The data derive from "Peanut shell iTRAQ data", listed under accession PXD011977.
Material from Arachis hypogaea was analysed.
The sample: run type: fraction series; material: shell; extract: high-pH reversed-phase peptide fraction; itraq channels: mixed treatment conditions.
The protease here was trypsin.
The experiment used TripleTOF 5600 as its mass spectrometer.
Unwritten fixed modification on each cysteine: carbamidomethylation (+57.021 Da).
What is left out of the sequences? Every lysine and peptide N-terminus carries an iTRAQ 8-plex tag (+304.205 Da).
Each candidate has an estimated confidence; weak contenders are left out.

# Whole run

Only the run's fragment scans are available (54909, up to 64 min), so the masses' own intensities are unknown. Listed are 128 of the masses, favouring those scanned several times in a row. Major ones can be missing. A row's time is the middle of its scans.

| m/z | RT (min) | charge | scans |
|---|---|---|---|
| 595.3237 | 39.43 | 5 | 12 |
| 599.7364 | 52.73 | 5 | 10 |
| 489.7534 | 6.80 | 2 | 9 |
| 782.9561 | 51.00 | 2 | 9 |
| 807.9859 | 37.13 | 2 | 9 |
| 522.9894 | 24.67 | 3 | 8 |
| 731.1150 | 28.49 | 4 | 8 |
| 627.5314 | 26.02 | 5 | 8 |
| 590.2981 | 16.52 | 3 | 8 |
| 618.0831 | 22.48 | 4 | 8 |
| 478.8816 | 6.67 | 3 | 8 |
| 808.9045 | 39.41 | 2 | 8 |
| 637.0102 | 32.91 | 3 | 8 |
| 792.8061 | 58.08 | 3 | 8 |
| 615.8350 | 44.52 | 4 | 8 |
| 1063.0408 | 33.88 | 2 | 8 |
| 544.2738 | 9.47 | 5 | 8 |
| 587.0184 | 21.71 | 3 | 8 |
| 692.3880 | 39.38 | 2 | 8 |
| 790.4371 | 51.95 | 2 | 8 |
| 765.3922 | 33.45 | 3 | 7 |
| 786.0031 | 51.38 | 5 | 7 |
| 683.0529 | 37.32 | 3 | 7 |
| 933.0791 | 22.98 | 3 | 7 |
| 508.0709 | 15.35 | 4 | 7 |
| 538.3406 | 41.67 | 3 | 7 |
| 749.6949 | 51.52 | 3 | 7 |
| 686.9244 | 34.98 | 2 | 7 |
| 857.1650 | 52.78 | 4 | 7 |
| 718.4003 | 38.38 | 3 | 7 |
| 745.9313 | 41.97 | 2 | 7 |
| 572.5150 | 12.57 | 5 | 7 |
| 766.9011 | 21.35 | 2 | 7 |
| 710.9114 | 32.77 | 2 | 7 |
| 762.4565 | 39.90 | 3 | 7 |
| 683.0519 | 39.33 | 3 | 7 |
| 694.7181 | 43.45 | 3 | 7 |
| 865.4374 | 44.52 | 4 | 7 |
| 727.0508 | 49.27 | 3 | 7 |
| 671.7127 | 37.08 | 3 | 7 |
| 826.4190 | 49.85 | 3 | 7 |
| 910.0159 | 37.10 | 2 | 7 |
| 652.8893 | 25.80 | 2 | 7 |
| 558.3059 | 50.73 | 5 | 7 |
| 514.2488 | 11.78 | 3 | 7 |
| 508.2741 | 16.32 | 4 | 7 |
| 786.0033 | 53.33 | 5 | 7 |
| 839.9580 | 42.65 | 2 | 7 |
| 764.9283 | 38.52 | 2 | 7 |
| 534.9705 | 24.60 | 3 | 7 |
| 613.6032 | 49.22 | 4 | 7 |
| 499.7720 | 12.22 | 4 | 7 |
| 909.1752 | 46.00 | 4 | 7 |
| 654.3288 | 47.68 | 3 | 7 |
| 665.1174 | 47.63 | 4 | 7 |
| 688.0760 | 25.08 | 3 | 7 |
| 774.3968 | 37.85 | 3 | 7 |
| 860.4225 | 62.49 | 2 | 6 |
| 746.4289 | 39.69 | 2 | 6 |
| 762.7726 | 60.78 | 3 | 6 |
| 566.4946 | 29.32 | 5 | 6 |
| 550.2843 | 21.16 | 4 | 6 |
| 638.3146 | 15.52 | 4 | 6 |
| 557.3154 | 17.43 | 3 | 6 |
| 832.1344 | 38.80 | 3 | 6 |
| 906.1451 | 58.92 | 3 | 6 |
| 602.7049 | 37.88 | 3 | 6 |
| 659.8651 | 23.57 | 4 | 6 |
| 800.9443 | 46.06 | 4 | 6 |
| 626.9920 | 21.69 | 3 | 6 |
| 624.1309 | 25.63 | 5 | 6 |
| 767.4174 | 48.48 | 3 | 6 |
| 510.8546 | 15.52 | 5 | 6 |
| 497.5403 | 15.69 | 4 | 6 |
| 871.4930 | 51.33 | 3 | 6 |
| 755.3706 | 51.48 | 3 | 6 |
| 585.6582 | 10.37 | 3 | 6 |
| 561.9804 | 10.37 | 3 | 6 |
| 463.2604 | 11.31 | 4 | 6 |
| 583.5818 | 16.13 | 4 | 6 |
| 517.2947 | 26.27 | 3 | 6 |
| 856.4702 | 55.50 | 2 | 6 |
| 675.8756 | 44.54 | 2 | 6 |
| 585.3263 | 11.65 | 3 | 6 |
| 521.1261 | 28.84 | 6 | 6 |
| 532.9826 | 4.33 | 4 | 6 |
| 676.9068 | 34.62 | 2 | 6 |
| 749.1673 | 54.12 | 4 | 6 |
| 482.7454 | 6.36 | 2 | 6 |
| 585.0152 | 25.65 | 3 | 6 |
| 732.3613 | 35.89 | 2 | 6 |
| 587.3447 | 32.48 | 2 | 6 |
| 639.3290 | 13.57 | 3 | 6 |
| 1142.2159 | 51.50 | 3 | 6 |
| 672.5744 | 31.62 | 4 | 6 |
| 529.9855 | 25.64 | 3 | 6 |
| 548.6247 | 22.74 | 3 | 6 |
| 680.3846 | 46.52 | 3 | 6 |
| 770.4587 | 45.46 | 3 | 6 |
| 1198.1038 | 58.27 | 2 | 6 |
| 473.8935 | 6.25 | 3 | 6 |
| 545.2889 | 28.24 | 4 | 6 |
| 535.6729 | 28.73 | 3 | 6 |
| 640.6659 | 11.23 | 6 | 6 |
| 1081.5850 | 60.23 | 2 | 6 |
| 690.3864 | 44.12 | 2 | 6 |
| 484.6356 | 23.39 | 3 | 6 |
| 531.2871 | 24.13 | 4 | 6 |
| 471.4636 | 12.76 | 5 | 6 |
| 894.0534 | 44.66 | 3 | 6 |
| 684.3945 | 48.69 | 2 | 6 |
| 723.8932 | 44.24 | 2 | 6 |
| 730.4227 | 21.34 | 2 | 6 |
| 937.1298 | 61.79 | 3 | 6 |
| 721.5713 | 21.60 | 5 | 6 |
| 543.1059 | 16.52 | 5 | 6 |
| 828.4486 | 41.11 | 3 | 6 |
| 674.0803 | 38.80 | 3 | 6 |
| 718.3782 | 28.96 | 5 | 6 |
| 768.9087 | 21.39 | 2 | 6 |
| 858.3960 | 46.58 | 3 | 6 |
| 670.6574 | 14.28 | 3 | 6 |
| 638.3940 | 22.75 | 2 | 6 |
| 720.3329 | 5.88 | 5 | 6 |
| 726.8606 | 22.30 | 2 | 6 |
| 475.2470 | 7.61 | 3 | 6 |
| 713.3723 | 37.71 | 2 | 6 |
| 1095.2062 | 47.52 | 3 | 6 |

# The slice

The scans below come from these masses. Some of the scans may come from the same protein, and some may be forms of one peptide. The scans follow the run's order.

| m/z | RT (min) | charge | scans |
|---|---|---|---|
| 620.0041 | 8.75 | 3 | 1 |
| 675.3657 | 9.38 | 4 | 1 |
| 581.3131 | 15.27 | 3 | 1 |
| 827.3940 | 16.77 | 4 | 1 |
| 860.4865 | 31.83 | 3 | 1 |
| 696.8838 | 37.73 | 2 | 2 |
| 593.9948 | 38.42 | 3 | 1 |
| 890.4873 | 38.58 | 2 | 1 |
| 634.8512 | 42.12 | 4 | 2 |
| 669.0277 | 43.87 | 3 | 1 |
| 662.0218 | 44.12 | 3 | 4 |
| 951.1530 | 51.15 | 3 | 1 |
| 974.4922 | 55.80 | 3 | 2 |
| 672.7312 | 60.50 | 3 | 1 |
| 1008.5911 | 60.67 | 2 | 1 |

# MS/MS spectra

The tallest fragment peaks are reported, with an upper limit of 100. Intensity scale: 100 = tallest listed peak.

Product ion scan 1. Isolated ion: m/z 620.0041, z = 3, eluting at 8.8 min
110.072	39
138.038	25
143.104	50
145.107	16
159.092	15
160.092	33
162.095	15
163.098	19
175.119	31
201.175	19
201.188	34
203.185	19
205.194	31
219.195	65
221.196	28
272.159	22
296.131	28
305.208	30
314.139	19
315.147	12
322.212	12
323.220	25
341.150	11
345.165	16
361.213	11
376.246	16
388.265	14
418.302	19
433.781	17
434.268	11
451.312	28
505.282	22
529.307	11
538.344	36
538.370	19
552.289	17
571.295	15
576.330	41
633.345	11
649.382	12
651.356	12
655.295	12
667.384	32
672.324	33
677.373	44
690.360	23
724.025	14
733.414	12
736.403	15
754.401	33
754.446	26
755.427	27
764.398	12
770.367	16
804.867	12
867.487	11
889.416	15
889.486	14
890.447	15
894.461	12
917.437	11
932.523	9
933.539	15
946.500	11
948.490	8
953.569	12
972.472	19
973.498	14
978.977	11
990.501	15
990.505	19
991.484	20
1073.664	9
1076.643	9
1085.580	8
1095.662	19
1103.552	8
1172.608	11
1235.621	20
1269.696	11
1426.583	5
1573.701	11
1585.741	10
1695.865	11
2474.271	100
Putative peptide: AEATPDTISESK isolated at M+1 - confident
Protein: Rhodanese domain-containing protein (Ahy_A06g027654, A0A445CPC8)
Peak identities: b4 677.373 | b3 576.330 | y2 538.344 | y3 667.384 | whole tag 305.208 | y1 451.312 | b2 505.282 | b7-H2O 972.472 | b7 990.505 | b1 376.246 | y4-H2O 736.403 | y3-H2O 649.382 | b9-H2O 1172.608 | y5 867.487 | b8-H2O 1085.580

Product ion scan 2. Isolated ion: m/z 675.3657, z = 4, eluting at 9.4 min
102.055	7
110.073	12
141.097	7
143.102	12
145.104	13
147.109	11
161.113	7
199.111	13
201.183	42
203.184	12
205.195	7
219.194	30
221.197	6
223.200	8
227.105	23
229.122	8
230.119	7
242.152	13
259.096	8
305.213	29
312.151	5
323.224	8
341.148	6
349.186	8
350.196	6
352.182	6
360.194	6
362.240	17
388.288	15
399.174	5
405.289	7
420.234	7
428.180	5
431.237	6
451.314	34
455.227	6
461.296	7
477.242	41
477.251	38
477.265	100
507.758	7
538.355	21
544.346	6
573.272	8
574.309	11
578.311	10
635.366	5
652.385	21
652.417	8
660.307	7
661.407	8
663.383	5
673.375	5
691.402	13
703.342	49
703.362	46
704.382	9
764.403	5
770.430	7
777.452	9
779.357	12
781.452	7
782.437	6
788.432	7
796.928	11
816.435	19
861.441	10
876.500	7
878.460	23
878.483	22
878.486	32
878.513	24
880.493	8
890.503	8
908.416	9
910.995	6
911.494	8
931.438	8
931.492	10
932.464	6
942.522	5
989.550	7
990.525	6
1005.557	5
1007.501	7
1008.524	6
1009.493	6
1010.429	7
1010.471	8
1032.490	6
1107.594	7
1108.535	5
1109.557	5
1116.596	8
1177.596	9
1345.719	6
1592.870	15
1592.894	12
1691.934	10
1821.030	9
Putative peptide: GDPEIDTQKVEPENSK - confident
Protein: CS domain-containing protein (Ahy_A08g038016, A0A445BSD7)
Peak identities: b2 477.265 | b4 703.362 | y1 451.314 | y5 878.486 | whole tag 305.213 | y2 538.355 | y3 652.385 | b5 816.435 | b1 362.240 | b9 1592.870 | b9²⁺ 796.928 | b3 574.309 | b10 1691.934 | b11²⁺ iso1 911.494 | b9-NH3²⁺ 788.432 | y12-H2O²⁺ 989.550 | imm. E 102.055 | y5-NH3²⁺ 431.237 | b11²⁺ 910.995 | y3-NH3 635.366 | y4-NH3 764.403

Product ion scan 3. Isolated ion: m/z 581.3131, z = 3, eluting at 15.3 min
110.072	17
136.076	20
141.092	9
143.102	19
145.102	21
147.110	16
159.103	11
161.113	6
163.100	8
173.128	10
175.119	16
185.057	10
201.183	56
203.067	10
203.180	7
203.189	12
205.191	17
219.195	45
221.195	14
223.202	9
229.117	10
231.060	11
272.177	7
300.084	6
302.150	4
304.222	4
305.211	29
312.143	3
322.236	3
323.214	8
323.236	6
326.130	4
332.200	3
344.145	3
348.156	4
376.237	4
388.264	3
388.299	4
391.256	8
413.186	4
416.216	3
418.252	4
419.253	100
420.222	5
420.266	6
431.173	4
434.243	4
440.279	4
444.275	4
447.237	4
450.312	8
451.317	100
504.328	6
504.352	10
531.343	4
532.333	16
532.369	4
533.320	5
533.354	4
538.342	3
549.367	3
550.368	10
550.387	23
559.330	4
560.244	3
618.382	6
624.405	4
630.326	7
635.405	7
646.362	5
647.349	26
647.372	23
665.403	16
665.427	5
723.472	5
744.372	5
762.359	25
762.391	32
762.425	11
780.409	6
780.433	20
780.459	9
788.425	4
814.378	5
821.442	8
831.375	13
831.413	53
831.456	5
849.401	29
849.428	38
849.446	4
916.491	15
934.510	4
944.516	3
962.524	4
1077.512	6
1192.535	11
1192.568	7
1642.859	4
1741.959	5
Putative peptide: NLDDSIDDVK - confident
Protein: Polyadenylate-binding protein (Ahy_A08g037932, A0A445BS64)
Peak identities: y1 451.317 | b1 419.253 | b5-H2O 831.413 | b5 849.428 | b4 762.391 | whole tag 305.211 | b3 647.372 | y2 550.387 | y4 780.433 | y3 665.403 | b2 532.333 | y4-H2O 762.425 | a2 504.352 | a1 391.256 | b8 1192.568 | b4-H2O 744.372 | b6 962.524 | y2-NH3 533.354 | internal-LDDS 431.173 | a6 934.510 | internal-LDD 344.145 | b6-H2O 944.516

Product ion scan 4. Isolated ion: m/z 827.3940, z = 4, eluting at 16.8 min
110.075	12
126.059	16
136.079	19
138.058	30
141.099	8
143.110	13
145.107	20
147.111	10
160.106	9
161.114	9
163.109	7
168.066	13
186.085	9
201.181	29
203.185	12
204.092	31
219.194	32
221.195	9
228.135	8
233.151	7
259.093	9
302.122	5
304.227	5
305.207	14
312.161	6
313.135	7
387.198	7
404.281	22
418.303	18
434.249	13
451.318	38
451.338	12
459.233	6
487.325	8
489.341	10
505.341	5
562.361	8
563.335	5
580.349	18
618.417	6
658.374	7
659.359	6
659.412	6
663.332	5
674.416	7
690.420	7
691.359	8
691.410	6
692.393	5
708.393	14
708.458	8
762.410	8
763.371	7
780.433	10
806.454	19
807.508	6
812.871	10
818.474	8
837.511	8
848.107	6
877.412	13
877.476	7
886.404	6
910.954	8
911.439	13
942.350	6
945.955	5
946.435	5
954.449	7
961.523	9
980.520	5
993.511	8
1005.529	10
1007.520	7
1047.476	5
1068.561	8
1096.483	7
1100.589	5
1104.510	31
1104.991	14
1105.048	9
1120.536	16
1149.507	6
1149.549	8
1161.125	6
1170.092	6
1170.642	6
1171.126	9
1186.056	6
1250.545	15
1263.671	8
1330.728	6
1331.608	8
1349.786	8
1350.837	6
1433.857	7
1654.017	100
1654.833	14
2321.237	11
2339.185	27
Putative peptide: EQEAN(+0.98)QSNFRDPVSNADYEVQEK - tentative; EQ(+0.98)EANQSNFRDPVSNADYEVQEK - doubtful
The site of the modification is ambiguous.
Protein: a variant or close relative of eRF1/Pelota-like N-terminal domain-containing protein (Ahy_A06g029360, A0A445CT80), if the peptide is right
Peak identities, assuming the first: y1 451.318 | b17²⁺ 1104.510 | y2 580.349 | b19²⁺ 1250.545 | b1 434.249 | b5 877.412 | b11²⁺ 812.871 | b3 691.359 | b13²⁺ 910.954 | y2-H2O 562.361 | y3-H2O 690.420 | b14²⁺ 954.449 | b18²⁺ 1186.056 | y2-NH3 563.335 | b14-NH3²⁺ 945.955

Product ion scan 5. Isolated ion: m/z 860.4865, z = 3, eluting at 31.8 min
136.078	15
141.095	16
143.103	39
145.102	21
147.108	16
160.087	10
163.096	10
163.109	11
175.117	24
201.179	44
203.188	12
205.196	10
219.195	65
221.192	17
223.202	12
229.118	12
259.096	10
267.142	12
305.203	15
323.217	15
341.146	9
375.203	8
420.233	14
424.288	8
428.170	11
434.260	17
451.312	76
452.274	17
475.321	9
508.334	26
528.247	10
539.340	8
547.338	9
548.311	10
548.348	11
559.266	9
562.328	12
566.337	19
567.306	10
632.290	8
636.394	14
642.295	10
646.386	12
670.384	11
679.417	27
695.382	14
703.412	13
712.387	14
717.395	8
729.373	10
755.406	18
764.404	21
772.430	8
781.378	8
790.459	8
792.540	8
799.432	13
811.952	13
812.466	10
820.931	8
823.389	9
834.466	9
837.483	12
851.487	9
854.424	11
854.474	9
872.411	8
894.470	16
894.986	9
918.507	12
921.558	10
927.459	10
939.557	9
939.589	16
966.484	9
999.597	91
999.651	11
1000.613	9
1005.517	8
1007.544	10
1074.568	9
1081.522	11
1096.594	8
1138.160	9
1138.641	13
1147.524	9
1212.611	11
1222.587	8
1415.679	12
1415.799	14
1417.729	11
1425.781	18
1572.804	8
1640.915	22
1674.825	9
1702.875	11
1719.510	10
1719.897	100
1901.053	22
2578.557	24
Putative peptide: FKDPENSTLFILDK - confident
Protein: Rhodanese domain-containing protein (Ahy_A06g027654, A0A445CPC8)
Peak identities: b3 999.597 | y1 451.312 | y3 679.417 | b9 1640.915 | b11 1901.053 | b8²⁺ 764.404 | y2 566.337 | b8-H2O²⁺ 755.406 | b1 452.274 | b10²⁺ 894.470 | y5 939.589 | b9-H2O²⁺ 811.952 | internal-PENS 428.170 | b6²⁺ 670.384 | y5-H2O 921.558 | p-H2O³⁺ 854.474 | a1 424.288

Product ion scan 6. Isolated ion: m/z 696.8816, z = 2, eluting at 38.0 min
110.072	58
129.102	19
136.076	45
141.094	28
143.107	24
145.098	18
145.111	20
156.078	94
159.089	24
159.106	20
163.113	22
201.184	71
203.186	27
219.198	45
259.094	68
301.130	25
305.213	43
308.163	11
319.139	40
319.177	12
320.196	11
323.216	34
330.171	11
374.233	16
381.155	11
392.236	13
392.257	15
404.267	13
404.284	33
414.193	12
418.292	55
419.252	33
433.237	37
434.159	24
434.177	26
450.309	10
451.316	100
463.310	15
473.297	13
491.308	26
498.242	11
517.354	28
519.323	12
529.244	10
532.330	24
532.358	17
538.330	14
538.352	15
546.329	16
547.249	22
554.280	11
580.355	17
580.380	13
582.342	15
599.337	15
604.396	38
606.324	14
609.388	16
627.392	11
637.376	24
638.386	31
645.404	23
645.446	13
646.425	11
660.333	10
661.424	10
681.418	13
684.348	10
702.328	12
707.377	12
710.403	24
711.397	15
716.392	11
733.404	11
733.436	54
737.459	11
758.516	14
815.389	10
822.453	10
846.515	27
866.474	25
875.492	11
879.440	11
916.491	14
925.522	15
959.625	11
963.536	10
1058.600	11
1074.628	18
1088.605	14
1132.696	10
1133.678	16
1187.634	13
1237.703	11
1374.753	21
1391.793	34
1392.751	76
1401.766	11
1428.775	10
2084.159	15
Putative peptide: SVLELLN(+0.98)YH - confident
Protein: Ribokinase (Ahy_B08g091990, A0A444Y2Z5)
Peak identities: y1 156.078 | imm. H 110.072 | b4 733.436 | imm. Y 136.076 | whole tag 305.213 | y2 319.139 | b3 604.396 | b5 846.515 | b2 491.308 | y2-H2O 301.130 | y3 434.159 | y4 547.249 | b7 1074.628 | a2 463.310 | b2-H2O 473.297 | b6 959.625 | b8 1237.703 | y5 660.333

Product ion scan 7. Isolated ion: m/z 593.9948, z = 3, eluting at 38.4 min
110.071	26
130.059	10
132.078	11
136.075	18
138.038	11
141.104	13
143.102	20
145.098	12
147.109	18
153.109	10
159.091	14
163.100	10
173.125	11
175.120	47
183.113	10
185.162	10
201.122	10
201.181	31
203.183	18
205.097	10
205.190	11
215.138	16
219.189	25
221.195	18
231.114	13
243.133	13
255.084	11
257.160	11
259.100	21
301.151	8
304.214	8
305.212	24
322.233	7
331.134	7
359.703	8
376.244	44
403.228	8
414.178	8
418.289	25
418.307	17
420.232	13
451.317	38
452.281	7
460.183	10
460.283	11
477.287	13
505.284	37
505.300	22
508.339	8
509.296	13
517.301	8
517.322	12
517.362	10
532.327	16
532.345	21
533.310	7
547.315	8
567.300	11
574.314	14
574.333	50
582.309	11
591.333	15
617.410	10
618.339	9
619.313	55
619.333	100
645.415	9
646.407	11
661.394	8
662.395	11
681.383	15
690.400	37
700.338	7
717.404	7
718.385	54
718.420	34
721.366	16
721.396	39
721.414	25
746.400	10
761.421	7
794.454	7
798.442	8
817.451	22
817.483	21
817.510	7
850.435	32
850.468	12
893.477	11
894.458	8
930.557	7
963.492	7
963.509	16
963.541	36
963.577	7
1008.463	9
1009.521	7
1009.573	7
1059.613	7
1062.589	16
Putative peptide: AENVVLEFGGSVVR - confident
Protein: NAD-dependent epimerase/dehydratase domain-containing protein (Ahy_B04g069284, A0A444ZC61)
Peak identities: b3 619.333 | y6 574.333 | y1 175.120 | b1 376.244 | y7 721.396 | y9 963.541 | y8 850.435 | whole tag 305.212 | b2 505.300 | b5 817.483 | y10 1062.589 | a3 591.333 | y2-NH3 257.160 | y4 460.283 | internal-GGSV 301.151 | y5 517.301 | b7 1059.613 | b6 930.557

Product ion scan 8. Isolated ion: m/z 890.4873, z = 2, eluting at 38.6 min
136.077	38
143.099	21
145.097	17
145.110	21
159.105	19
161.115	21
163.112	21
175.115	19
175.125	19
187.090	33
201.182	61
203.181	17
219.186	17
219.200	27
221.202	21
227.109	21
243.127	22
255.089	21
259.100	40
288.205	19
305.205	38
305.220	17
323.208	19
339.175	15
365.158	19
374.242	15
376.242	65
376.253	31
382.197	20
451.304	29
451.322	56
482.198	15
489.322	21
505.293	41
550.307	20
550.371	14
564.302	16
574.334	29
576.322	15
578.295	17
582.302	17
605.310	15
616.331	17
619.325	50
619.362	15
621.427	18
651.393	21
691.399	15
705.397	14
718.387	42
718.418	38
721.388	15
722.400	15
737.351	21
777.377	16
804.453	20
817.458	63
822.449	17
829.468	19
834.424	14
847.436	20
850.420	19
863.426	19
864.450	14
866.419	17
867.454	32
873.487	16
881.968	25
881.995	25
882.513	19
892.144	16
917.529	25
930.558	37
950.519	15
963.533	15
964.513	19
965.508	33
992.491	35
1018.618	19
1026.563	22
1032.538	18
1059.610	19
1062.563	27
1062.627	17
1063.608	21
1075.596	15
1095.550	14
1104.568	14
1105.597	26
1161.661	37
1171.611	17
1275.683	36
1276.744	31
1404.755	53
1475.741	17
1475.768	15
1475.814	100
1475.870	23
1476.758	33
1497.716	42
The same neutral mass as scan 7, at another charge and at about the same time. Recurring here: scan 7's b1, b2, b3, b6, b7, y6, y7 and y9.
Putative peptide: AENVVLEFGGSVVR - confident
Protein: NAD-dependent epimerase/dehydratase domain-containing protein (Ahy_B04g069284, A0A444ZC61)
Peak identities: b5 817.458 | y13 1404.755 | b3 619.325 | b2 505.293 | b4 718.418 | y11 1161.661 | b6 930.558 | y12 1275.683 | b1 376.253 | y6 574.334 | p-NH3²⁺ 881.995 | b7 1059.610 | y9 963.533 | y7 721.388

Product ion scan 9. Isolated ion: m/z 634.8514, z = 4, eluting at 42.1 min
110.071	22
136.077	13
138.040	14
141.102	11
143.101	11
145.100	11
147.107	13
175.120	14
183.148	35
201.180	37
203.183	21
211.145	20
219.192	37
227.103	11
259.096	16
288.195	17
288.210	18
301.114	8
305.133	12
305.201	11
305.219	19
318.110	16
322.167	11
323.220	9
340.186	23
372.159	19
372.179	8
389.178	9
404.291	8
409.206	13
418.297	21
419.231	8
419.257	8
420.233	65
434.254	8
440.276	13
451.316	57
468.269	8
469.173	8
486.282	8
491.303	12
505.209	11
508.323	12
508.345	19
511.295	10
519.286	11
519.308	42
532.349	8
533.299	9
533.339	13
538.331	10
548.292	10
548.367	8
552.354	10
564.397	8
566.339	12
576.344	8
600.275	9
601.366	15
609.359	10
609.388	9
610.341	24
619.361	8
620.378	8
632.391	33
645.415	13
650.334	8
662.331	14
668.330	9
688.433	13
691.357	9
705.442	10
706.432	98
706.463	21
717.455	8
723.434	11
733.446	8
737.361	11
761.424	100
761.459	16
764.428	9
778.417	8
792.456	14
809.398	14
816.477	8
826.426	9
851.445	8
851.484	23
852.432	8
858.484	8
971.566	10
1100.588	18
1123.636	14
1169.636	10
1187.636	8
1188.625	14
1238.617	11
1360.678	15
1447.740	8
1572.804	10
Putative peptide: DVIEPLESVSVNMIPTGK - confident
Protein: PsbP C-terminal domain-containing protein (Ahy_A04g017221, A0A445DAB3)
Peak identities: b4 761.424 | y4 706.432 | b1 420.233 | y1 451.316 | b2 519.308 | b3 632.391 | internal-IEP 340.186 | y2 508.345 | y4-H2O 688.433 | y3²⁺ 305.201 | b8-H2O 1169.636 | b6 971.566 | y3 609.388 | b8 1187.636 | b5 858.484

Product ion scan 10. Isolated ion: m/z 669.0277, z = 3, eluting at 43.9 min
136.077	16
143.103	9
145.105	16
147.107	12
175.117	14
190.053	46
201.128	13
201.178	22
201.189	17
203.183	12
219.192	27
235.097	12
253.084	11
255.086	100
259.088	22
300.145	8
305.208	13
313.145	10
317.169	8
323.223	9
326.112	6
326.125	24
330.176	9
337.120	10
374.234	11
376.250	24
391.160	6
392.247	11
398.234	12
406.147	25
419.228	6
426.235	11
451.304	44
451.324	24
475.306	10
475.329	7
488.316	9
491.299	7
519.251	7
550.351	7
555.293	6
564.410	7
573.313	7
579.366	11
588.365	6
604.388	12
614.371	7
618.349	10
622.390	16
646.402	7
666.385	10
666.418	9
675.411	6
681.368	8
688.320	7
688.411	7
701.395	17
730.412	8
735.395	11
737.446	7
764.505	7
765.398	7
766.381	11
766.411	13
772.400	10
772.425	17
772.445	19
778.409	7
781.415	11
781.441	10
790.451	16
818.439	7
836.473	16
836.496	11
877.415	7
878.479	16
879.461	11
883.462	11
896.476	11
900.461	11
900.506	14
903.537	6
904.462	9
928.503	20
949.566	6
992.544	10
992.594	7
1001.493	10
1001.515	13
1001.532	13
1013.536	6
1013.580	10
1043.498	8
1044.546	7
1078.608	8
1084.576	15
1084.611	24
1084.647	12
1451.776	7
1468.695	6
Putative peptide: SVLADLTPSEAESLLR - fairly confident
Protein: MSP domain-containing protein (Ahy_A07g031818, A0A445C540)
Peak identities: b5-H2O 772.445 | b5 790.451 | y10-H2O 1084.576 | y1 175.117 | whole tag 305.208 | y9 1001.532 | b3 604.388 | b1 392.247 | y8 904.462 | y4 488.316 | b2 491.299 | b6 903.537

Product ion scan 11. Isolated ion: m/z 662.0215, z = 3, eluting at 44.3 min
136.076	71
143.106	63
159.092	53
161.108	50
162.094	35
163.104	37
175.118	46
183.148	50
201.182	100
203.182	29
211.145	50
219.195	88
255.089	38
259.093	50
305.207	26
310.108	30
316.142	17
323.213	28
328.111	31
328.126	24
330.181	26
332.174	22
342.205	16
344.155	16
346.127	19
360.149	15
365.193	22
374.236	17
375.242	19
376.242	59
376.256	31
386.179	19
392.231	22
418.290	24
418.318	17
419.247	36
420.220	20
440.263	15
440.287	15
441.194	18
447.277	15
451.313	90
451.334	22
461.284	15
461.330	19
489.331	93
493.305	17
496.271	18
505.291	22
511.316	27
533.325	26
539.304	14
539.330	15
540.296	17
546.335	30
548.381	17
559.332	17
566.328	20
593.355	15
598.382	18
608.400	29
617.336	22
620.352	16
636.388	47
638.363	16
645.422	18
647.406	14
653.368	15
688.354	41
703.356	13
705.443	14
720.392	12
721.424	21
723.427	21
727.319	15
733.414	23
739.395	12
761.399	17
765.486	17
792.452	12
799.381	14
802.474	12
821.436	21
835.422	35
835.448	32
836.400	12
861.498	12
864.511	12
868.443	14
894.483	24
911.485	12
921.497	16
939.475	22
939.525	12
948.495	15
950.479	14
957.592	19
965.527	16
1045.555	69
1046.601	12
Putative peptide: ALFSSEPLFAEEIAR - confident
Protein: indole-3-acetaldehyde oxidase (Ahy_A07g031589, A0A445C4H5)
Peak identities: b2 489.331 | y9 1045.555 | b3 636.388 | y1 175.118 | y6 688.354 | y7 835.422 | b1 376.256 | a3 608.400 | y5 617.336 | b4 723.427 | a2 461.330 | b6-H2O 921.497 | y8 948.495 | b6 939.525 | b5-H2O 792.452

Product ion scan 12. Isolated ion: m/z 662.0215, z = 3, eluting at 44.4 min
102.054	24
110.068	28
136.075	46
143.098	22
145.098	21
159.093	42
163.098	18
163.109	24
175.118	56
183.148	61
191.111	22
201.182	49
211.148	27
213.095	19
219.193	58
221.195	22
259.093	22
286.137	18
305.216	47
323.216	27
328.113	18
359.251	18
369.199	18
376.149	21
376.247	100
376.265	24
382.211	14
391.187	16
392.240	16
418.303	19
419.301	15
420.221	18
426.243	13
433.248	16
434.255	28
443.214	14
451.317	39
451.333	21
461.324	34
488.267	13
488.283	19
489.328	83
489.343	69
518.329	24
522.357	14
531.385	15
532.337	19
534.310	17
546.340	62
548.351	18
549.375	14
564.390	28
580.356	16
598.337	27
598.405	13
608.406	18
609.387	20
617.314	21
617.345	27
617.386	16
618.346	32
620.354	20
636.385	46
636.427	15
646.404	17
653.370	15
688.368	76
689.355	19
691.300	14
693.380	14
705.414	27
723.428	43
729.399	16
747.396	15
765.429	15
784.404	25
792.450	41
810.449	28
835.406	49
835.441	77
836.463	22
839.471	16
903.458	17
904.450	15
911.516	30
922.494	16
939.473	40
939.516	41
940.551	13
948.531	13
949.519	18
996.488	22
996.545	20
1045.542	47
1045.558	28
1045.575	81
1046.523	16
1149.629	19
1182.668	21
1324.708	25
Same precursor as scan 11 and at about the same time. The peaks in common include that scan's b1, b2, b4, b6, y1, y6, y7 and y9.
Putative peptide: ALFSSEPLFAEEIAR - confident
Protein: indole-3-acetaldehyde oxidase (Ahy_A07g031589, A0A445C4H5)
Peak identities: b1 376.247 | b2 489.328 | y9 1045.575 | y7 835.441 | y6 688.368 | y1 175.118 | b4 723.428 | b6 939.516 | b5-H2O 792.450 | a6 911.516 | b4-H2O 705.414 | imm. E 102.054 | y5 617.314 | b8 1149.629 | y4 488.283 | a3 608.406 | internal-AEEI 443.214 | y8 948.531

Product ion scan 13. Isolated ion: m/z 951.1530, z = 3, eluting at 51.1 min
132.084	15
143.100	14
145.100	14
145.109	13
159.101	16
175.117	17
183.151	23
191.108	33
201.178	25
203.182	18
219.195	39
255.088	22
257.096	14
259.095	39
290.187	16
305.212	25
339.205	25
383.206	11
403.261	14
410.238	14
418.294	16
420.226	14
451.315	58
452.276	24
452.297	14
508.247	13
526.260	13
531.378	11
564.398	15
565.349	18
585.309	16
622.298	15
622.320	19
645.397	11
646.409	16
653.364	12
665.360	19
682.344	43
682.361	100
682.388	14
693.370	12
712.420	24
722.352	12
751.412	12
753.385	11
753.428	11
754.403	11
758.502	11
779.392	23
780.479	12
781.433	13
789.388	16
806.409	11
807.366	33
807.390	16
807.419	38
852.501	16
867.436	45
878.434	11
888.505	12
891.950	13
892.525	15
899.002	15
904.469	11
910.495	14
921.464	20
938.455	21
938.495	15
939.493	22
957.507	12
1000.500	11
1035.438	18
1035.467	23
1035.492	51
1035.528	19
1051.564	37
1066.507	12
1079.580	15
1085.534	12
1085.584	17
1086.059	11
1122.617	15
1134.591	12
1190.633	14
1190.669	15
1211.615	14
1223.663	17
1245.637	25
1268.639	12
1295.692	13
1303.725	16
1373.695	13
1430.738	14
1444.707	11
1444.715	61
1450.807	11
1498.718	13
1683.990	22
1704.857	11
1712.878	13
Putative peptide: DAMGQPMPIQALATALANAPPGQQR - confident
Protein: Polyadenylate-binding protein (Ahy_A08g037932, A0A445BS64)
Peak identities: y6 682.361 | b11 1444.715 | b7 1035.492 | y8 867.436 | y10 1051.564 | internal-PIQ 339.205 | whole tag 305.212 | b9 1245.637 | y9-NH3 921.464 | b3 622.320 | y1 175.117 | y12 1223.663 | y5 585.309 | b5 807.390 | b5-H2O 789.388 | y11 1122.617 | y9 938.495 | internal-PIQA 410.238 | b10 1373.695 | b14-NH3 1712.878

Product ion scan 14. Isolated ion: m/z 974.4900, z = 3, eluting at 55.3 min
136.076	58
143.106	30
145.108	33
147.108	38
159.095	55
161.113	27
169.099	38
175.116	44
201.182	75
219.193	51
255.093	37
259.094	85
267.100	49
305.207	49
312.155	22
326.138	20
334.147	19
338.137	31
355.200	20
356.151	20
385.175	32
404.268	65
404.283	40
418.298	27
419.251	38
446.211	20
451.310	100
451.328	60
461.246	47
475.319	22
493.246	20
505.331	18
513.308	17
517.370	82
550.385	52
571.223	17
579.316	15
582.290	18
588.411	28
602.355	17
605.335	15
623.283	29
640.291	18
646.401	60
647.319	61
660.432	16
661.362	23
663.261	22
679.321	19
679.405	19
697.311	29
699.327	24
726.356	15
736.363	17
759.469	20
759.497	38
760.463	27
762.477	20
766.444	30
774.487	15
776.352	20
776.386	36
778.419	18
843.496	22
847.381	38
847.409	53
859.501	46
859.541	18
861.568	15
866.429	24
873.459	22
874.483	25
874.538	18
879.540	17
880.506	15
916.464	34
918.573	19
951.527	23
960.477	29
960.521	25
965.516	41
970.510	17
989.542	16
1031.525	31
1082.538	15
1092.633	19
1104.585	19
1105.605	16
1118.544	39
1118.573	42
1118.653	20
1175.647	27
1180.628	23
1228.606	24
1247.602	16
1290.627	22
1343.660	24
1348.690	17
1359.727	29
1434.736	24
Putative peptide: VIELNTEADGSEIQSALAEWTGQR - confident
Protein: Glutaredoxin (Ahy_A06g029944, A0A445CUP0)
Peak identities: b2 517.370 | y5 647.319 | b3 646.401 | y7 847.409 | y4 461.246 | y1 175.116 | y10 1118.573 | b1 404.283 | b4 759.497 | y9 1031.525 | y8 960.477 | y12 1359.727 | y11-H2O 1228.606 | y13-NH3²⁺ 736.363

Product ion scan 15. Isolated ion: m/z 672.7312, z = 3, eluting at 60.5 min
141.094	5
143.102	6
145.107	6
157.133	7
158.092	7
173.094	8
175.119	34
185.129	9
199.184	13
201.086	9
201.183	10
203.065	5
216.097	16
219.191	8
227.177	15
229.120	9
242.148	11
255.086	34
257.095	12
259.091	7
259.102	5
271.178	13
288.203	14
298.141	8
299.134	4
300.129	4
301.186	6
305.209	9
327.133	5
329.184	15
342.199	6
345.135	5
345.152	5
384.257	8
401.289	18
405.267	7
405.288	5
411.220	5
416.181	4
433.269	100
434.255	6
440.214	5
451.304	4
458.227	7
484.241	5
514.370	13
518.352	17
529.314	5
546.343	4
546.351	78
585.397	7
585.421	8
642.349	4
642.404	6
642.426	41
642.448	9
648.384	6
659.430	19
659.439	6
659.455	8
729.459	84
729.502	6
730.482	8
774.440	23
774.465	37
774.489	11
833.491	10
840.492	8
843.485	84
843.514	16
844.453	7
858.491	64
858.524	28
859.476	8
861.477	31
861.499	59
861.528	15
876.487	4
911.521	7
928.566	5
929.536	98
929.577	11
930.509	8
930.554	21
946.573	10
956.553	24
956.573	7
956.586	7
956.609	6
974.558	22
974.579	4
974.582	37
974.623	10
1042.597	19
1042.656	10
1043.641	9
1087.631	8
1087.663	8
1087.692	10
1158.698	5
Putative peptide: QLLDSLLAESGALLLR - confident
Protein: TauD/TfdA-like domain-containing protein (Ahy_A07g036207, A0A445CFH8)
Peak identities: b1 433.269 | y9 929.536 | y7 729.459 | b5-H2O 843.485 | b2 546.351 | y8 858.491 | b5 861.499 | y6 642.426 | b6 974.582 | b4 774.465 | y1 175.119 | y3 401.289 | a2 518.352 | internal-SGA 216.097 | internal-SGAL 329.184 | y2 288.203 | y2-NH3 271.178 | y4 514.370 | internal-GAL 242.148 | internal-AE 201.086 | internal-LA 185.129 | y8-H2O 840.492 | y3-NH3 384.257 | b7 1087.663 | y9-H2O 911.521 | internal-LA-CO 157.133 | y5 585.397 | b6-H2O 956.573 | y1-NH3 158.092 | b3-NH3 642.404 | b3 659.439 | internal-LLD 342.199 | internal-DS 203.065 | b8 1158.698

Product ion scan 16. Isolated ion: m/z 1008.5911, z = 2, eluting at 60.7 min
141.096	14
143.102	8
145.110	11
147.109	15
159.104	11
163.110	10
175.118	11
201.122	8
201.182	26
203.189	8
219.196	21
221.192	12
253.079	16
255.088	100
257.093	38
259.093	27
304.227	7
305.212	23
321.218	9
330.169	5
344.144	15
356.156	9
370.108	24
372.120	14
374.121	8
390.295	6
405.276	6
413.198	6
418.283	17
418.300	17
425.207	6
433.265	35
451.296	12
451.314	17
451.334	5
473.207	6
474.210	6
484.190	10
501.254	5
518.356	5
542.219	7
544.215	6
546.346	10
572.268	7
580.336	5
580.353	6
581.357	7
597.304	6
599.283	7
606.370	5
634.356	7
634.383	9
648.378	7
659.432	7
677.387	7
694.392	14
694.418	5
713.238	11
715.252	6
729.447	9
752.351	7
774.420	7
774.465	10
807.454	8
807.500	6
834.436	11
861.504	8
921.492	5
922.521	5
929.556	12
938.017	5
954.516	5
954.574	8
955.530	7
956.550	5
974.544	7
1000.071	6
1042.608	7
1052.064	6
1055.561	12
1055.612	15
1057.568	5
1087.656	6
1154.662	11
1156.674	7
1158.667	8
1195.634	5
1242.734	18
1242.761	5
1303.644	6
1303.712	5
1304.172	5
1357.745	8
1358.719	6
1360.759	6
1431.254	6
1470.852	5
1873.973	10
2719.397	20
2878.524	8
The same neutral mass as scan 15, at another charge and at about the same time. Shared peaks include that scan's b2, b3, b4, b5, b7, y1, y7 and y9.
Putative peptide: QLLDSLLAESGALLLR - fairly confident
Protein: TauD/TfdA-like domain-containing protein (Ahy_A07g036207, A0A445CFH8)
Peak identities: b1 433.265 | whole tag 305.212 | y12 1242.734 | y9 929.556 | y1 175.118 | b2 546.346 | b4 774.465 | y7 729.447 | y13 1357.745 | b5 861.504 | y10 1042.608 | b3 659.432 | b7 1087.656 | a1 405.276 | p-NH3²⁺ 1000.071 | b6-H2O 956.550 | y14 1470.852 | a2 518.356

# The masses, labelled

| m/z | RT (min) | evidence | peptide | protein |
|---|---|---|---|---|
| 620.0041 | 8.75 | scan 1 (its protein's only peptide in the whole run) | AEATPDTISESK isolated at M+1 | Rhodanese domain-containing protein (A0A445CPC8) (rests on one peptide) |
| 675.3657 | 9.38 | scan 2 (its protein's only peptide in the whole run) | GDPEIDTQKVEPENSK | CS domain-containing protein (A0A445BSD7) (rests on one peptide) |
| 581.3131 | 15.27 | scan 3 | NLDDSIDDVK | Polyadenylate-binding protein (A0A445BS64) |
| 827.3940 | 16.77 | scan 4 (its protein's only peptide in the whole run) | EQEAN(+0.98)QSNFRDPVSNADYEVQEK (uncertain) | a variant or close relative of eRF1/Pelota-like N-terminal domain-containing protein (A0A445CT80), if the peptide is right (rests on one peptide) |
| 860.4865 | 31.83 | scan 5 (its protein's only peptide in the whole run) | FKDPENSTLFILDK | Rhodanese domain-containing protein (A0A445CPC8) (rests on one peptide) |
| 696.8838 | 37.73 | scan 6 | SVLELLN(+0.98)YH | Ribokinase (A0A444Y2Z5) |
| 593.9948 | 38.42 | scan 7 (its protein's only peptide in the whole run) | AENVVLEFGGSVVR | NAD-dependent epimerase/dehydratase domain-containing protein (A0A444ZC61) (rests on one peptide) |
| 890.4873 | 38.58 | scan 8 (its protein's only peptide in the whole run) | AENVVLEFGGSVVR | NAD-dependent epimerase/dehydratase domain-containing protein (A0A444ZC61) (rests on one peptide) |
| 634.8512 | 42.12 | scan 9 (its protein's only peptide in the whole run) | DVIEPLESVSVNMIPTGK | PsbP C-terminal domain-containing protein (A0A445DAB3) (rests on one peptide) |
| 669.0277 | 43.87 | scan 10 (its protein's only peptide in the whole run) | SVLADLTPSEAESLLR | MSP domain-containing protein (A0A445C540) (rests on one peptide) |
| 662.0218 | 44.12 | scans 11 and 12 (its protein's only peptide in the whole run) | ALFSSEPLFAEEIAR | indole-3-acetaldehyde oxidase (A0A445C4H5) (rests on one peptide) |
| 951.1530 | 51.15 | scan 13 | DAMGQPMPIQALATALANAPPGQQR | Polyadenylate-binding protein (A0A445BS64) |
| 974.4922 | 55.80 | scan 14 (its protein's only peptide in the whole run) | VIELNTEADGSEIQSALAEWTGQR | Glutaredoxin (A0A445CUP0) (rests on one peptide) |
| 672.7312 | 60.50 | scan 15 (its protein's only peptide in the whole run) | QLLDSLLAESGALLLR | TauD/TfdA-like domain-containing protein (A0A445CFH8) (rests on one peptide) |
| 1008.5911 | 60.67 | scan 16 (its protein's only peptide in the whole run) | QLLDSLLAESGALLLR | TauD/TfdA-like domain-containing protein (A0A445CFH8) (rests on one peptide) |

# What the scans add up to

- Scans 1 and 5: 2 peptides of Rhodanese domain-containing protein (Ahy_A06g027654, A0A445CPC8). These scans cover residues 200-213 and 385-396 of its 509 residues.
- Scans 3 and 13: 2 peptides of Polyadenylate-binding protein (Ahy_A08g037932, A0A445BS64). These scans cover residues 317-326 and 535-559 of its 640 residues.